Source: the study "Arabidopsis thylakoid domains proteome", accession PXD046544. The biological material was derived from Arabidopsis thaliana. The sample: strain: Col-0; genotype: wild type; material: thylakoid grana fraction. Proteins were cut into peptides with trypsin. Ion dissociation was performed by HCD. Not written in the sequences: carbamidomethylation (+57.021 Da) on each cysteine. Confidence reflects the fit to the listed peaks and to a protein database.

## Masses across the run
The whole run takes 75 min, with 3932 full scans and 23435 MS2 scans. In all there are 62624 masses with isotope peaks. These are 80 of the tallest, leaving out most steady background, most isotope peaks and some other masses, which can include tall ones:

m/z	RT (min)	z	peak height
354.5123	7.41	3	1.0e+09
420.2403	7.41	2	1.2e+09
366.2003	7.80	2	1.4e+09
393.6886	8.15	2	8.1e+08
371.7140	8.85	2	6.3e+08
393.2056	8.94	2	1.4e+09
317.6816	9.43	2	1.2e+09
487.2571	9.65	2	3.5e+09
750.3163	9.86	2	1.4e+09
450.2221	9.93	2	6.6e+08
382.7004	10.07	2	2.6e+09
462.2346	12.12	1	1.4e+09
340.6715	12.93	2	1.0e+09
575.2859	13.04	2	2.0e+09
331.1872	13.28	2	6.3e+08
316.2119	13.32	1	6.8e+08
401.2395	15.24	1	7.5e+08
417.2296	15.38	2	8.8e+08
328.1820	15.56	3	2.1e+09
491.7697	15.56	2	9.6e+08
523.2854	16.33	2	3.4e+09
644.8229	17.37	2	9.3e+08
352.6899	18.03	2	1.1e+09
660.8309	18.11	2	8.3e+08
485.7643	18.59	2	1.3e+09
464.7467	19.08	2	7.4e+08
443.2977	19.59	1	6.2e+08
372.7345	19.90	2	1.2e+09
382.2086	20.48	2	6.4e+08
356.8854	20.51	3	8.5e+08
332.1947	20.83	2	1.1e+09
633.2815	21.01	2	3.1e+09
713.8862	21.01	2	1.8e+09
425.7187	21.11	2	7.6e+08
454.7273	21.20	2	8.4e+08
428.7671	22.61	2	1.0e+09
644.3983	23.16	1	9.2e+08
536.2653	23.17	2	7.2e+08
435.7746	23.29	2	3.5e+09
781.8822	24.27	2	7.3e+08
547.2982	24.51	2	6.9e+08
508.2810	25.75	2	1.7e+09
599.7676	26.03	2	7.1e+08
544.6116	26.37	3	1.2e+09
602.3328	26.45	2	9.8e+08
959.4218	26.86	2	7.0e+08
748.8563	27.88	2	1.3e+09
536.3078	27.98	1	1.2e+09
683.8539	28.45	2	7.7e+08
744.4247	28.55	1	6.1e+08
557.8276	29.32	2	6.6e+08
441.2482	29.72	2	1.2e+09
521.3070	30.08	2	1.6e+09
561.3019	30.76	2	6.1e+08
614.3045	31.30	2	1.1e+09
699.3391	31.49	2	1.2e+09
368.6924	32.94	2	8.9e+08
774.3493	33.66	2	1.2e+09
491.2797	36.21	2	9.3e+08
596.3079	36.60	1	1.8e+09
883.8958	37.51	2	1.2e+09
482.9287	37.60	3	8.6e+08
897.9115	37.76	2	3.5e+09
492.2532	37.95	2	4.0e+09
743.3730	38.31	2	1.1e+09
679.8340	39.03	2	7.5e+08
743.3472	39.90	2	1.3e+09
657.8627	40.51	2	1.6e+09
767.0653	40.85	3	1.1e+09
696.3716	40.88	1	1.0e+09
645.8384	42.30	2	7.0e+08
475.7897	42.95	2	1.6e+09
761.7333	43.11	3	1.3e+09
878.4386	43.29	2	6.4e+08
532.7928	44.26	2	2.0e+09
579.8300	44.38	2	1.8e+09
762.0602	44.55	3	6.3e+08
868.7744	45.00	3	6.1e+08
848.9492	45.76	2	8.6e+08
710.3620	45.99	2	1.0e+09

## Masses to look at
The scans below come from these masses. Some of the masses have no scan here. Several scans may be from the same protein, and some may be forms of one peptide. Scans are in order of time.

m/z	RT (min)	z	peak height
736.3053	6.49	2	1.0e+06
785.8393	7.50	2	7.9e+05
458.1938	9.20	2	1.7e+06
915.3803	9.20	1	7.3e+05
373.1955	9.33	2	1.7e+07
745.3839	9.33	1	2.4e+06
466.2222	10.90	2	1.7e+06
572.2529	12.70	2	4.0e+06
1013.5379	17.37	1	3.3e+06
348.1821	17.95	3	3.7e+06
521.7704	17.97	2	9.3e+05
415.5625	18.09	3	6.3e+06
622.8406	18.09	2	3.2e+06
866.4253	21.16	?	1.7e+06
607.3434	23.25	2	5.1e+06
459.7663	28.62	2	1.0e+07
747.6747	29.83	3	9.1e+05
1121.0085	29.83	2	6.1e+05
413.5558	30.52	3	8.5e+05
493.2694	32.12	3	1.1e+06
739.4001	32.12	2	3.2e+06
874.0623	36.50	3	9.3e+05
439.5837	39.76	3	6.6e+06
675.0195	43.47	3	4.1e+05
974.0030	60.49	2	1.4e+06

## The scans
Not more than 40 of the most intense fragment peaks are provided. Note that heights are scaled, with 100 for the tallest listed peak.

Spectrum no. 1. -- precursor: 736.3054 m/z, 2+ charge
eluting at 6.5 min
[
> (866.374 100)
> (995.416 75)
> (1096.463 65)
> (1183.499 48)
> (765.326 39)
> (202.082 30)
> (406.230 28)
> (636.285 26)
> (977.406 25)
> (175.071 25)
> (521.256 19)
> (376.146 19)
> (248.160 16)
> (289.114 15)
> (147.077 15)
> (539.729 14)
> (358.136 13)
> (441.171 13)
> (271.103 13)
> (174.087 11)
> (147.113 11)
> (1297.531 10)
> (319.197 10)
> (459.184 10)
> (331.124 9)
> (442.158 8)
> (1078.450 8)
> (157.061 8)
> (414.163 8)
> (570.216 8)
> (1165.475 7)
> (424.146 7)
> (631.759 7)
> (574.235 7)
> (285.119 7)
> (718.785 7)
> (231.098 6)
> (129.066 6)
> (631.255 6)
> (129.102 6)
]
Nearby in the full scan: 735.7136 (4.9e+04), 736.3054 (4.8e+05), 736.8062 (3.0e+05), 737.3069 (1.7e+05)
Peptide candidates:
1. SSNSTETEDDSATK, secure
Annotation:
y8	866.374
y9	995.416
y10	1096.463
y11	1183.499
y7	765.326
int(SN)	202.082
y4	406.230
y6	636.285
y9-H2O	977.406
b2	175.071
y5	521.256
b4	376.146
y2	248.160
b3	289.114
a2	147.077
y10-H2O^2	539.729
b4-H2O	358.136
b3-H2O	271.103
int(SN-CO)	174.087
y1	147.113
y12	1297.531
y3	319.197
b5-H2O	459.184
y10-H2O	1078.450
b2-H2O	157.061
y11-H2O	1165.475
int(TE)	231.098
y1-H2O	129.102

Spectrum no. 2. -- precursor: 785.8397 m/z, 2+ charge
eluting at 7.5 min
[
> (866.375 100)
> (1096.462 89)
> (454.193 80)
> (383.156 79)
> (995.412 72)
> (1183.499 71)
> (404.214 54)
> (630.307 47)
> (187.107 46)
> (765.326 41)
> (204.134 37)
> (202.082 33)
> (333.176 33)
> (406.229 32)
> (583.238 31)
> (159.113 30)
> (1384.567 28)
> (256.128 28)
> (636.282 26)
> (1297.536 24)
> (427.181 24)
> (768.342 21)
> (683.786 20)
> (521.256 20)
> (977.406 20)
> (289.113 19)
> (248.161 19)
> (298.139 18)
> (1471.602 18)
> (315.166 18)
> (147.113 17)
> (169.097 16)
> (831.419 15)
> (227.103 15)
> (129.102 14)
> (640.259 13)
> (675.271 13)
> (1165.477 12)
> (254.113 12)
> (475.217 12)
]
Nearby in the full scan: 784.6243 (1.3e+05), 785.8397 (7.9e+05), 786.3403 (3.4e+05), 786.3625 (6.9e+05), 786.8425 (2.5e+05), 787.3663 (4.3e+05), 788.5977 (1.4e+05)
Relative to scan 1, this peptide measures about 99.07 Da heavier. Recurring here: that scan's y5, y6, y7, y8, y9, y10, y11 and y12. Moved by the same mass: scan 1's b4 to 475.217 (b5 here).
Peptide candidates:
1. VSSNSTETEDDSATK, secure
Annotation:
y8	866.375
y10	1096.462
y9	995.412
y11	1183.499
b2	187.107
y7	765.326
int(SN)	202.082
y4	406.229
a2	159.113
y13	1384.567
b3-H2O	256.128
y6	636.282
y12	1297.536
y13-H2O^2	683.786
y5	521.256
y9-H2O	977.406
int(SSN)	289.113
y2	248.161
y14	1471.602
y1	147.113
b2-H2O	169.097
y1-H2O	129.102
y11-H2O	1165.477
b5	475.217

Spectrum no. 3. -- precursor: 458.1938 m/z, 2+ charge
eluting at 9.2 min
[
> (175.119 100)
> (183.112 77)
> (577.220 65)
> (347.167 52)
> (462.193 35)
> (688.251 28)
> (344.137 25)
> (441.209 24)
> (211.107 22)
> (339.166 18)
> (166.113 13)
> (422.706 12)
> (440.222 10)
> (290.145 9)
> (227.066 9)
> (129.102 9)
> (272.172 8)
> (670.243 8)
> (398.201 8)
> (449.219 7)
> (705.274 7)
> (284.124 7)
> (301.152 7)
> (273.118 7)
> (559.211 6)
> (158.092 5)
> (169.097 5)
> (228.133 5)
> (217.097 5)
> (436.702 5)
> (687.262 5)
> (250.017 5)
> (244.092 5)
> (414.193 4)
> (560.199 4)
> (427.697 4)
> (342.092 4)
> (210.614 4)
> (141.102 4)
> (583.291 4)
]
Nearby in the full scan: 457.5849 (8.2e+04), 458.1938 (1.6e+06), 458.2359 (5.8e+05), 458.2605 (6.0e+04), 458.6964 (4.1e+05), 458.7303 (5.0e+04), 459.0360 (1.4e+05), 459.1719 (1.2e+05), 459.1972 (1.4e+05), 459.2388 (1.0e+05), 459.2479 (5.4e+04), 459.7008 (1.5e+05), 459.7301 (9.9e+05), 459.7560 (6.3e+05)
Peptide candidates:
1. [Gln->pyro-Glu]-QVQDDGDR, secure
Annotation:
y1	175.119
a2	183.112
y5	577.220
y3	347.167
y4	462.193
y6-NH3	688.251
y6-H2O^2	344.137
b2	211.107
b3	339.166
y2	290.145
y6	705.274
y2-NH3	273.118
y5-H2O	559.211
y1-NH3	158.092
int(VQ)	228.133
y6-H2O	687.262
int(QD)	244.092
y5-NH3	560.199

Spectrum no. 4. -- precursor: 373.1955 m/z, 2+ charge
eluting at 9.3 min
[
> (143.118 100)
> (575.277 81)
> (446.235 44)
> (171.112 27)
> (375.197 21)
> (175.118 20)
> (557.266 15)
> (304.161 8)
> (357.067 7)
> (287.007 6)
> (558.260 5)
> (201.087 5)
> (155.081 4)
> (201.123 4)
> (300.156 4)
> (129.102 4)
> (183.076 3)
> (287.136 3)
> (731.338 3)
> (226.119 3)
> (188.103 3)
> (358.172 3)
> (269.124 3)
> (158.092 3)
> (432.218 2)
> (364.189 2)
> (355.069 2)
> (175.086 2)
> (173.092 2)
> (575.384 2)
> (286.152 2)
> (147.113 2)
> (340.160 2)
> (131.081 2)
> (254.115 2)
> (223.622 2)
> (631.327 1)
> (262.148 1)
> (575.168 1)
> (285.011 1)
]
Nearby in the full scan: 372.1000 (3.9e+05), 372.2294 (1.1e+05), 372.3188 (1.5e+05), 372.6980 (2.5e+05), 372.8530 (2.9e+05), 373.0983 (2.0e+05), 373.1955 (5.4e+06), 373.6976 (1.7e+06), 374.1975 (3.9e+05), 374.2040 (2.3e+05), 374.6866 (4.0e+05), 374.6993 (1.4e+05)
Peptide candidates:
1. GLEAAER, probable
Annotation:
a2	143.118
y5	575.277
y4	446.235
b2	171.112
y3	375.197
y1	175.118
y5-H2O	557.266
y2	304.161
int(EA)	201.087
b3	300.156
int(EA-H2O)	183.076
y2-NH3	287.136
y3-NH3	358.172
y1-NH3	158.092
precursor-H2O^2	364.189
int(EA-CO)	173.092
y2-H2O	286.152
y4^2	223.622

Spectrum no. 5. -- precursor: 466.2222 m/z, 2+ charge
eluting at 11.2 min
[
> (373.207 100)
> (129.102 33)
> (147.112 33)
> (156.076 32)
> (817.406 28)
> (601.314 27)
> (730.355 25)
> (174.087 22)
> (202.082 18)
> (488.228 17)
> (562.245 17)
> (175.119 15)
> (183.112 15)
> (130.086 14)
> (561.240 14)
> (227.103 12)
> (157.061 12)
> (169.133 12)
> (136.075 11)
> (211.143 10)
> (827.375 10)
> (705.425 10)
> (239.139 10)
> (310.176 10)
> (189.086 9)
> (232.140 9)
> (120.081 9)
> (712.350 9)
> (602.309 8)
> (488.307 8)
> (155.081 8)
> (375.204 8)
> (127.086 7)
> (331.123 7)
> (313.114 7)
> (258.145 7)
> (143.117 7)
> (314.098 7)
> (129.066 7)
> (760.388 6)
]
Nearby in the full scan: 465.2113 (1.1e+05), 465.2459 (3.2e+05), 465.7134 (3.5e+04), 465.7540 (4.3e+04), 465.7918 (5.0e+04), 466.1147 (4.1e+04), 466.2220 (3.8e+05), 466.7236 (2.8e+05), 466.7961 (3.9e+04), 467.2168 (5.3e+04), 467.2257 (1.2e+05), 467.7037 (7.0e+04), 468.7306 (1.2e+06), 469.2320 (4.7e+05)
Peptide candidates:
1. NSELDPEK, secure
Annotation:
y3	373.207
y1-H2O	129.102
y1	147.112
y7	817.406
y5	601.314
y6	730.355
a2	174.087
b2	202.082
y4	488.228
y1-NH3	130.086
int(PE)	227.103
y6-H2O	712.350
b3	331.123
b3-H2O	313.114
y2-H2O	258.145
b3-NH3	314.098

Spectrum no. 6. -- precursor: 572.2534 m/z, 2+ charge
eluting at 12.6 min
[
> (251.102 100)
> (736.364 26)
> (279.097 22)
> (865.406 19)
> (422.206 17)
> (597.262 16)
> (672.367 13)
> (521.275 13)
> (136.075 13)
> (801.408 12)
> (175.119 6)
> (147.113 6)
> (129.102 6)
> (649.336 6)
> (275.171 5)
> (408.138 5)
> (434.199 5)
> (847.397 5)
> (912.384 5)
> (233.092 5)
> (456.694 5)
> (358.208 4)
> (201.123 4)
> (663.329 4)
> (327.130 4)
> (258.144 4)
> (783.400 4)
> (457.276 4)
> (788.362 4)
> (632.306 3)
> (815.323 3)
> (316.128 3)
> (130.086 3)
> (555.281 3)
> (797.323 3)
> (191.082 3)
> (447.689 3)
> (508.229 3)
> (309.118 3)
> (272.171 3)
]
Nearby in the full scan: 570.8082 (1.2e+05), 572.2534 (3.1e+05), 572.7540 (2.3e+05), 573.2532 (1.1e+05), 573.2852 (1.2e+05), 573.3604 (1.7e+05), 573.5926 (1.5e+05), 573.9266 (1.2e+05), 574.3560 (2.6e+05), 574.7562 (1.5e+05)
Peptide candidates:
1. DYESQVM[Oxidation]QK, secure
Annotation:
a2	251.102
y6	736.364
b2	279.097
y7	865.406
y3	422.206
y6-CH4SO	672.367
y4	521.275
imm Y	136.075
y7-CH4SO	801.408
y1	147.113
y1-H2O	129.102
y5	649.336
y2	275.171
b3	408.138
y7-H2O	847.397
y3-CH4SO	358.208
y2-NH3	258.144
y4-CH4SO	457.276
y5-NH3	632.306
y1-NH3	130.086

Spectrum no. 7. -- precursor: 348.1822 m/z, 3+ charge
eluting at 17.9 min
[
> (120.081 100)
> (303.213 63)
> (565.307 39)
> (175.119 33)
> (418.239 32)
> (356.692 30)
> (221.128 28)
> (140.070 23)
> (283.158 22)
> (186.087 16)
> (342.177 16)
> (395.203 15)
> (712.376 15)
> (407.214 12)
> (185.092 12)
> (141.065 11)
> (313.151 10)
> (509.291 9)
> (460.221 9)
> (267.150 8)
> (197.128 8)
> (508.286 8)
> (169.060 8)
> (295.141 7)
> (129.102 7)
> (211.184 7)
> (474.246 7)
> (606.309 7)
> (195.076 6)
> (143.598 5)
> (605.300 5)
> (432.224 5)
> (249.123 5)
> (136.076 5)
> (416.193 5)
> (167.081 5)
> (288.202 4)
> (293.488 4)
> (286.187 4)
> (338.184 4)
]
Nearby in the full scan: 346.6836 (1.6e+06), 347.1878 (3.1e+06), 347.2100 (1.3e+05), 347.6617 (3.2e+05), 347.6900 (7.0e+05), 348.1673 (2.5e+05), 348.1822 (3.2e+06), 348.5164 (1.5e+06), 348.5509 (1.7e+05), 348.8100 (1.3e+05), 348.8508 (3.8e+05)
Peptide candidates:
1. QTTFFDKR, secure
Annotation:
imm F	120.081
y2	303.213
y4	565.307
y1	175.119
y3	418.239
y5^2	356.692
int(TF-CO)	221.128
y4^2	283.158
precursor-H2O^3	342.177
y5	712.376
y6^2	407.214
b3-H2O	313.151
b4-H2O	460.221
int(FF-CO)	267.150
int(FF)	295.141
y2-NH3^2	143.598
int(TF)	249.123
y2-NH3	286.187

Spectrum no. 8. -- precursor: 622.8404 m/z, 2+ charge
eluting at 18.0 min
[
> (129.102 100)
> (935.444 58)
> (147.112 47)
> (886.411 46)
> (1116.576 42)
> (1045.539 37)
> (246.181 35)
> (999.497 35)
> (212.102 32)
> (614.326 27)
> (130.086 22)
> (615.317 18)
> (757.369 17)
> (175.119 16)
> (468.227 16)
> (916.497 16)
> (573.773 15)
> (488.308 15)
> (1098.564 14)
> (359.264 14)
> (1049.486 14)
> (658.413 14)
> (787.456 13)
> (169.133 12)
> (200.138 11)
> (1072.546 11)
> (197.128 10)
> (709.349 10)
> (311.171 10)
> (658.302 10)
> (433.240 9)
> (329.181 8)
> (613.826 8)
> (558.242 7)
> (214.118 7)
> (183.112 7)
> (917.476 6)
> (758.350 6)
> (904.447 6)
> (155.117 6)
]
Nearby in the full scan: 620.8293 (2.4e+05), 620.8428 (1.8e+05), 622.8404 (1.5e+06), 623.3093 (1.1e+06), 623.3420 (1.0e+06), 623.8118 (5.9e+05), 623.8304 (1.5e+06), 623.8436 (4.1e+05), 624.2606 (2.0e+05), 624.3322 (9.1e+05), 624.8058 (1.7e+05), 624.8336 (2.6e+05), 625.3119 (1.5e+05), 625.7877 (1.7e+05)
Peptide candidates:
1. KAEEEAVEIVK, secure
Annotation:
y1-H2O	129.102
y1	147.112
b8	886.411
y10	1116.576
y9	1045.539
y2	246.181
b9	999.497
precursor-NH3^2	614.326
y1-NH3	130.086
b7	757.369
y8	916.497
y4	488.308
b10	1098.564
y3	359.264
y6	658.413
y7	787.456
b2	200.138
b3-H2O	311.171
b6	658.302
b3	329.181
b2-NH3	183.112

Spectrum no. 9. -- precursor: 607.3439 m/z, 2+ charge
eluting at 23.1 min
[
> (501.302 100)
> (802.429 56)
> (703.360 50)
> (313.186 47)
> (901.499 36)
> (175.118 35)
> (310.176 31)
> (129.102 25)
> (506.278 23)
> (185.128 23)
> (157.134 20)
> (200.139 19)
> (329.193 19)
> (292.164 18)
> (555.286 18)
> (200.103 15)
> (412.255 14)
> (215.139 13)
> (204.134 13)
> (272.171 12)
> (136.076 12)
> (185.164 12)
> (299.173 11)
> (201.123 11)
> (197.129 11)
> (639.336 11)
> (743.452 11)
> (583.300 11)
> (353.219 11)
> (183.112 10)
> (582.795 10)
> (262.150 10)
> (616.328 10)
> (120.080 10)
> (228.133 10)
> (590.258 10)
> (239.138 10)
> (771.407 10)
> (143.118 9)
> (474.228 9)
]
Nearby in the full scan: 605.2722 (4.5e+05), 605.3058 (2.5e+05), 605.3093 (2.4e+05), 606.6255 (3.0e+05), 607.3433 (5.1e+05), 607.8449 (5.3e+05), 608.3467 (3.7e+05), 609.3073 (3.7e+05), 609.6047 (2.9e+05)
Peptide candidates:
1. LAQVVSDPSLGK, secure
Annotation:
y5	501.302
y8	802.429
y7	703.360
b3	313.186
y9	901.499
y1-H2O	129.102
y10-H2O^2	506.278
b2	185.128
a2	157.134
int(QV-CO)	200.139
int(AQ)	200.103
b4	412.255
y2	204.134
int(AQV)	299.173
int(SL)	201.123
int(SL-H2O)	183.112
y6	616.328
int(QV)	228.133

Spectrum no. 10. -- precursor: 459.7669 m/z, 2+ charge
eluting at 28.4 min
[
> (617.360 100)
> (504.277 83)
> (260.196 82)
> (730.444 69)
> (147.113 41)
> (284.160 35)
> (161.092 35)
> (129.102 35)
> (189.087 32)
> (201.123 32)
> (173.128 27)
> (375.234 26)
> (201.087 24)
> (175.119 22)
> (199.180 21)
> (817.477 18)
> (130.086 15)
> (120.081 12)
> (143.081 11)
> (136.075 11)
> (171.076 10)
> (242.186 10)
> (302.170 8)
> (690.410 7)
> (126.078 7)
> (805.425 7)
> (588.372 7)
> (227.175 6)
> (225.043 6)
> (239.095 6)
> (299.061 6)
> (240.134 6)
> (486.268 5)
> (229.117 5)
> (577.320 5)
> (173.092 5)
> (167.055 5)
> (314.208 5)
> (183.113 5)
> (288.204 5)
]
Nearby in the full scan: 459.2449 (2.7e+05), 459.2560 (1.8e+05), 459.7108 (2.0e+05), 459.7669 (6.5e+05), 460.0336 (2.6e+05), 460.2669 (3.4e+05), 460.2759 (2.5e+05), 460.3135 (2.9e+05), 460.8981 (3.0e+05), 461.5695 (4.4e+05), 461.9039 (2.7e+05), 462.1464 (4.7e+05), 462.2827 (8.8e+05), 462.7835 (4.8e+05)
Peptide candidates:
1. TSLIESIR, secure
Annotation:
y5	617.360
y4	504.277
y6	730.444
b3-H2O	284.160
a2	161.092
b2	189.087
int(SL)	201.123
int(SL-CO)	173.128
y3	375.234
y1	175.119
int(LI-CO)	199.180
y7	817.477
b2-H2O	171.076
b3	302.170
int(LI)	227.175
y4-H2O	486.268
int(SLI)	314.208
int(SL-H2O)	183.113
y2	288.204

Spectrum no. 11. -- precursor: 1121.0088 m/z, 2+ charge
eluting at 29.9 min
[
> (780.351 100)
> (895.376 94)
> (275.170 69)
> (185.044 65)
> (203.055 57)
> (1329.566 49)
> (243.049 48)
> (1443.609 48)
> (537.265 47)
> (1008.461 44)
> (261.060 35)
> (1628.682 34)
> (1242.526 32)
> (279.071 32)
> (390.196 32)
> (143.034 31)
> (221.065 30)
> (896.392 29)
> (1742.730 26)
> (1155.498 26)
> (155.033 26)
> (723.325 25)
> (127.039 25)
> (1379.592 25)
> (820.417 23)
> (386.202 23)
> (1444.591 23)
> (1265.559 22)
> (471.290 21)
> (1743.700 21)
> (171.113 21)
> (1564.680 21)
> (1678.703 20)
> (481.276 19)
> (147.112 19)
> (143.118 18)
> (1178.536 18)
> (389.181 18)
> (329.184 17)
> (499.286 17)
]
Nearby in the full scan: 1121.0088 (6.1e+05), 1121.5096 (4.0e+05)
Peptide candidates:
1. GLASGLNGQNSSM[Oxidation]IDGGEFDGAK, secure
Annotation:
y8	780.351
y9	895.376
y3	275.170
y13	1329.566
y14	1443.609
y5	537.265
y10	1008.461
y16	1628.682
y12	1242.526
y4	390.196
y17	1742.730
y11	1155.498
y7	723.325
b5	386.202
y13-CH4SO	1265.559
a6	471.290
b2	171.113
y16-CH4SO	1564.680
b6-H2O	481.276
y1	147.112
a2	143.118
y12-CH4SO	1178.536
b4	329.184
b6	499.286

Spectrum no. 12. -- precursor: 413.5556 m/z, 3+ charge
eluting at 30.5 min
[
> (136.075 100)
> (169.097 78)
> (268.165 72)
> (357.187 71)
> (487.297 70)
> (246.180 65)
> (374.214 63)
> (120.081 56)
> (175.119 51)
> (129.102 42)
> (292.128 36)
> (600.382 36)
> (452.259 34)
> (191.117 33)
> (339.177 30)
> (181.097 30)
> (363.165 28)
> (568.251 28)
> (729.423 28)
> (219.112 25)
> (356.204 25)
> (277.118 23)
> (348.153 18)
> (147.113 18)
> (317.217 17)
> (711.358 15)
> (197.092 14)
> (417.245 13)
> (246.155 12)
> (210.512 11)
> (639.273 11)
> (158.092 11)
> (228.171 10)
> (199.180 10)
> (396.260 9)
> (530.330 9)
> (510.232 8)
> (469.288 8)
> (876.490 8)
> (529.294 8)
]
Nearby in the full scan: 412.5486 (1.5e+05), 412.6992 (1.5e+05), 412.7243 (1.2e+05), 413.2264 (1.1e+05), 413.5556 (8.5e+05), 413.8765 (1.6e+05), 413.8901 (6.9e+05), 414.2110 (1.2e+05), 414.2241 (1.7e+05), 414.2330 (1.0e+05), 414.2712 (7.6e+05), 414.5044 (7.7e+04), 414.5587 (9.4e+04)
Peptide candidates:
1. YQAFELIQAR, favoured
Annotation:
imm Y	136.075
y3-NH3	357.187
y4	487.297
y3	374.214
imm F	120.081
y1	175.119
b2	292.128
y5	600.382
int(AF-CO)	191.117
b3	363.165
y6	729.423
int(AF)	219.112
y3-H2O	356.204
int(FE)	277.118
int(AFE)	348.153
y2	246.155
b5	639.273
y1-NH3	158.092
b4	510.232
y4-H2O	469.288
y7	876.490
y9-H2O^2	529.294

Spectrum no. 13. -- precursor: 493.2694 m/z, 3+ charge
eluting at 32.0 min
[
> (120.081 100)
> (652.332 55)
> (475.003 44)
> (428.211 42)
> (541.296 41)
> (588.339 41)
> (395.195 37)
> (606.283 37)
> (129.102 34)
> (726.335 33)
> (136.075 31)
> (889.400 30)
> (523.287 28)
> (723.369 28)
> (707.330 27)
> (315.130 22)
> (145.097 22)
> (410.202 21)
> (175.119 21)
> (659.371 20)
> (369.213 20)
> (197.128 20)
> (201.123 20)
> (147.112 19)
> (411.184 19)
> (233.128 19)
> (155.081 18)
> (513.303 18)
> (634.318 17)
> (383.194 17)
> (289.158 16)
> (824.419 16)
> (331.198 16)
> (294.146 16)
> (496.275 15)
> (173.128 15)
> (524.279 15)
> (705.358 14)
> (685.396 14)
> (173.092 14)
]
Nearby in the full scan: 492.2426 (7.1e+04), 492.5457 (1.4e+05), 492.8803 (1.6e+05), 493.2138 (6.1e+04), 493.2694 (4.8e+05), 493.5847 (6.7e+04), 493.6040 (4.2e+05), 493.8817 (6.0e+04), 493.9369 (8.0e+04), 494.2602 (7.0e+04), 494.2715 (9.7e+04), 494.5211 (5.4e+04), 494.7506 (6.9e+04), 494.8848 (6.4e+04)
Peptide candidates:
1. QADLILTAGTVTM[Oxidation]K, secure
Annotation:
y6	652.332
b4	428.211
b5	541.296
y3	395.195
y1-H2O	129.102
b5-H2O	523.287
y7	723.369
b3	315.130
b4-H2O	410.202
y7-CH4SO	659.371
y1	147.112
b4-NH3	411.184
a5	513.303
y6-H2O	634.318
y8	824.419
y3-CH4SO	331.198
y2	294.146
y7-H2O	705.358

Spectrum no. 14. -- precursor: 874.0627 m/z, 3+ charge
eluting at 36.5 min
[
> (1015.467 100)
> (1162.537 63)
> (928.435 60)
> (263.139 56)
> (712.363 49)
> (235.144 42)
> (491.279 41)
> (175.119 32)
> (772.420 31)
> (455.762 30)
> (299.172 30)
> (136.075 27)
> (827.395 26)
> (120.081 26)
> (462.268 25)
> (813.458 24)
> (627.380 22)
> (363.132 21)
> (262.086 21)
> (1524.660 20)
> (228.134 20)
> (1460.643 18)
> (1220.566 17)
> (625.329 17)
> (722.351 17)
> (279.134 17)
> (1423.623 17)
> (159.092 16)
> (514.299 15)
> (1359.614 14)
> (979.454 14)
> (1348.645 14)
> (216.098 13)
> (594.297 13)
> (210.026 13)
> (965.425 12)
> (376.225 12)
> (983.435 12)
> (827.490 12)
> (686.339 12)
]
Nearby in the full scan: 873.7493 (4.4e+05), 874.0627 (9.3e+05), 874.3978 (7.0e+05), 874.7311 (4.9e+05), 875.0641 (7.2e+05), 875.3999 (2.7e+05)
Peptide candidates:
1. YVIAM[Oxidation]GACTITGGM[Oxidation]FSTDSYSTVR, secure
Annotation:
y9	1015.467
y10	1162.537
y8	928.435
b2	263.139
y6	712.363
a2	235.144
y1	175.119
imm Y	136.075
y7	827.395
imm F	120.081
y4	462.268
int(TGGM[Oxidation])	363.132
int(CT)	262.086
y14	1524.660
y5	625.329
b7	722.351
y13	1423.623
y13-CH4SO	1359.614
int(TGG)	216.098
b5	594.297
b9-H2O	965.425
b3	376.225
b9	983.435

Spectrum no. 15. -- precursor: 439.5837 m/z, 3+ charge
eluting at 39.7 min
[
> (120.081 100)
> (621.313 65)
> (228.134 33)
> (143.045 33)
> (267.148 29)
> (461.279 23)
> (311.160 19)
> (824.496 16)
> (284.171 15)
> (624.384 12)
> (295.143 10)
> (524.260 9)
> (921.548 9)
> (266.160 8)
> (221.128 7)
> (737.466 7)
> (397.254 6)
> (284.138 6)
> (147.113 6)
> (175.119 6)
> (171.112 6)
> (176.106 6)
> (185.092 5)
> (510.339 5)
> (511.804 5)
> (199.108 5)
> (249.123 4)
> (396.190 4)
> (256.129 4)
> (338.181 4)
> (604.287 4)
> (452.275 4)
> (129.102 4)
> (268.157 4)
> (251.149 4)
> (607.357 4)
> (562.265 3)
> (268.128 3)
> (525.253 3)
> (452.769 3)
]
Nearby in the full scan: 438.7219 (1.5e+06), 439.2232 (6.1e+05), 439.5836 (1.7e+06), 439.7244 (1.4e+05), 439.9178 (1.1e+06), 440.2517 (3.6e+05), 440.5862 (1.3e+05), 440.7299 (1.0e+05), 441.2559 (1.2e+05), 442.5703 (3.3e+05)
Peptide candidates:
1. FFTPSINLLHK, secure
Annotation:
imm F	120.081
int(IN)	228.134
a2	267.148
y8^2	461.279
y7	824.496
y2	284.171
y5	624.384
b2	295.143
y8	921.548
y2-H2O	266.160
int(FT-CO)	221.128
y6	737.466
y3	397.254
y1	147.113
int(TP-CO)	171.112
int(PS)	185.092
y4	510.339
y9^2	511.804
int(TP)	199.108
int(FT)	249.123
b3	396.190
y8-H2O^2	452.275
y1-H2O	129.102
int(LH)	251.149
y5-NH3	607.357
b5-H2O	562.265
y8-NH3^2	452.769

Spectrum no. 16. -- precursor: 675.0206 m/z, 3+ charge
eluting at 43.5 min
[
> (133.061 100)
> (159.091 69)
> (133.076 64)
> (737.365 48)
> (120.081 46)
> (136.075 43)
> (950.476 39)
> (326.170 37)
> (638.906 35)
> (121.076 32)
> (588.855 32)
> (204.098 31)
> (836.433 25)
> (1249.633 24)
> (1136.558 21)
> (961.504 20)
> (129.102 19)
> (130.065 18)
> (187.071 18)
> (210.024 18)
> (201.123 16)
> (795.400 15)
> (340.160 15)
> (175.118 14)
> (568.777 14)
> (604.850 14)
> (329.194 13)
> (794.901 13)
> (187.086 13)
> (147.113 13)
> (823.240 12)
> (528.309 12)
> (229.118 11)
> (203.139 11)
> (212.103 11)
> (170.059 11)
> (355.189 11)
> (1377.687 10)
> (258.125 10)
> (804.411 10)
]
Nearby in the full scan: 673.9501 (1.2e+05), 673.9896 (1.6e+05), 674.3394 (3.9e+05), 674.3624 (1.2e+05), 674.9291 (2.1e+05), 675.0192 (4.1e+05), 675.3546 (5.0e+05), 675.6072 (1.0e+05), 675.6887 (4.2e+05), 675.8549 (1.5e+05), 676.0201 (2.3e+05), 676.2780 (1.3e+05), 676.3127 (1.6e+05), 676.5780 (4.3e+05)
Peptide candidates: no confident match

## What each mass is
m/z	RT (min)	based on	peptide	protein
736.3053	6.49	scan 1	SSNSTETEDDSATK	hypothetical protein (A0A7G2EMF1)
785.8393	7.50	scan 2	VSSNSTETEDDSATK	hypothetical protein (A0A7G2EMF1)
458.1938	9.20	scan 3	[Gln->pyro-Glu]-QVQDDGDR	LHCB4.3
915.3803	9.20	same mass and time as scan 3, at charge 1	[Gln->pyro-Glu]-QVQDDGDR	LHCB4.3
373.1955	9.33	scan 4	GLEAAER	YCF37 (A0A178VUP0)
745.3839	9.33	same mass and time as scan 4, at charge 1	GLEAAER	YCF37 (A0A178VUP0)
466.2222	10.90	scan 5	NSELDPEK	LHCB4.3
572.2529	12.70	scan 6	DYESQVM[Oxidation]QK	hypothetical protein (A0A7G2EMF1)
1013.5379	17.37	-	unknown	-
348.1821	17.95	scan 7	QTTFFDKR	ndhF
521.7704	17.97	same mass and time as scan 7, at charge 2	QTTFFDKR	ndhF
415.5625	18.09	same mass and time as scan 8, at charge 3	KAEEEAVEIVK	YCF37 (A0A178VUP0)
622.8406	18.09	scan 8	KAEEEAVEIVK	YCF37 (A0A178VUP0)
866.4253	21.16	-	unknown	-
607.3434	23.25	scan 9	LAQVVSDPSLGK	PORC
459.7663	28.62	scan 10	TSLIESIR	ndhF
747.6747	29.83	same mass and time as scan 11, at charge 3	GLASGLNGQNSSM[Oxidation]IDGGEFDGAK	PORC
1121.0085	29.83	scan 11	GLASGLNGQNSSM[Oxidation]IDGGEFDGAK	PORC
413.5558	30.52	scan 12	YQAFELIQAR (uncertain)	-
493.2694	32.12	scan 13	QADLILTAGTVTM[Oxidation]K	ndhK
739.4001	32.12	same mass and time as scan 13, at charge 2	QADLILTAGTVTM[Oxidation]K	ndhK
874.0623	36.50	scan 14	YVIAM[Oxidation]GACTITGGM[Oxidation]FSTDSYSTVR	ndhK
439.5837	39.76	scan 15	FFTPSINLLHK	ndhF
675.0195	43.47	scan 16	unknown	-
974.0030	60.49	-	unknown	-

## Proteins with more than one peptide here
- Scans 1, 2 and 6: 3 peptides of hypothetical protein (AT9943_LOCUS11343, A0A7G2EMF1). These scans cover residues 420-434 and 512-520 of its 545 residues.
- Scans 3 and 5: 2 peptides of Chlorophyll a-b binding protein CP29.3, chloroplastic (LHCB4.3, Q9S7W1). These scans cover residues 49-56 and 208-215 of its 276 residues.
- Scans 4 and 8: 2 peptides of YCF37 (AXX17_At2g19300, A0A178VUP0). These scans cover residues 85-95 and 111-117 of its 167 residues.
- Scans 7, 10 and 15: 3 peptides of NAD(P)H-quinone oxidoreductase subunit 5, chloroplastic (ndhF, P56752). These scans cover residues 581-591, 673-680 and 685-692 of its 746 residues.
- Scans 9 and 11: 2 peptides of Protochlorophyllide reductase C, chloroplastic (PORC, O48741). These scans cover residues 252-274 and 348-359 of its 401 residues.
- Scans 13 and 14: 2 peptides of NAD(P)H-quinone oxidoreductase subunit K, chloroplastic (ndhK, P56756). These scans cover residues 71-84 and 101-124 of its 225 residues.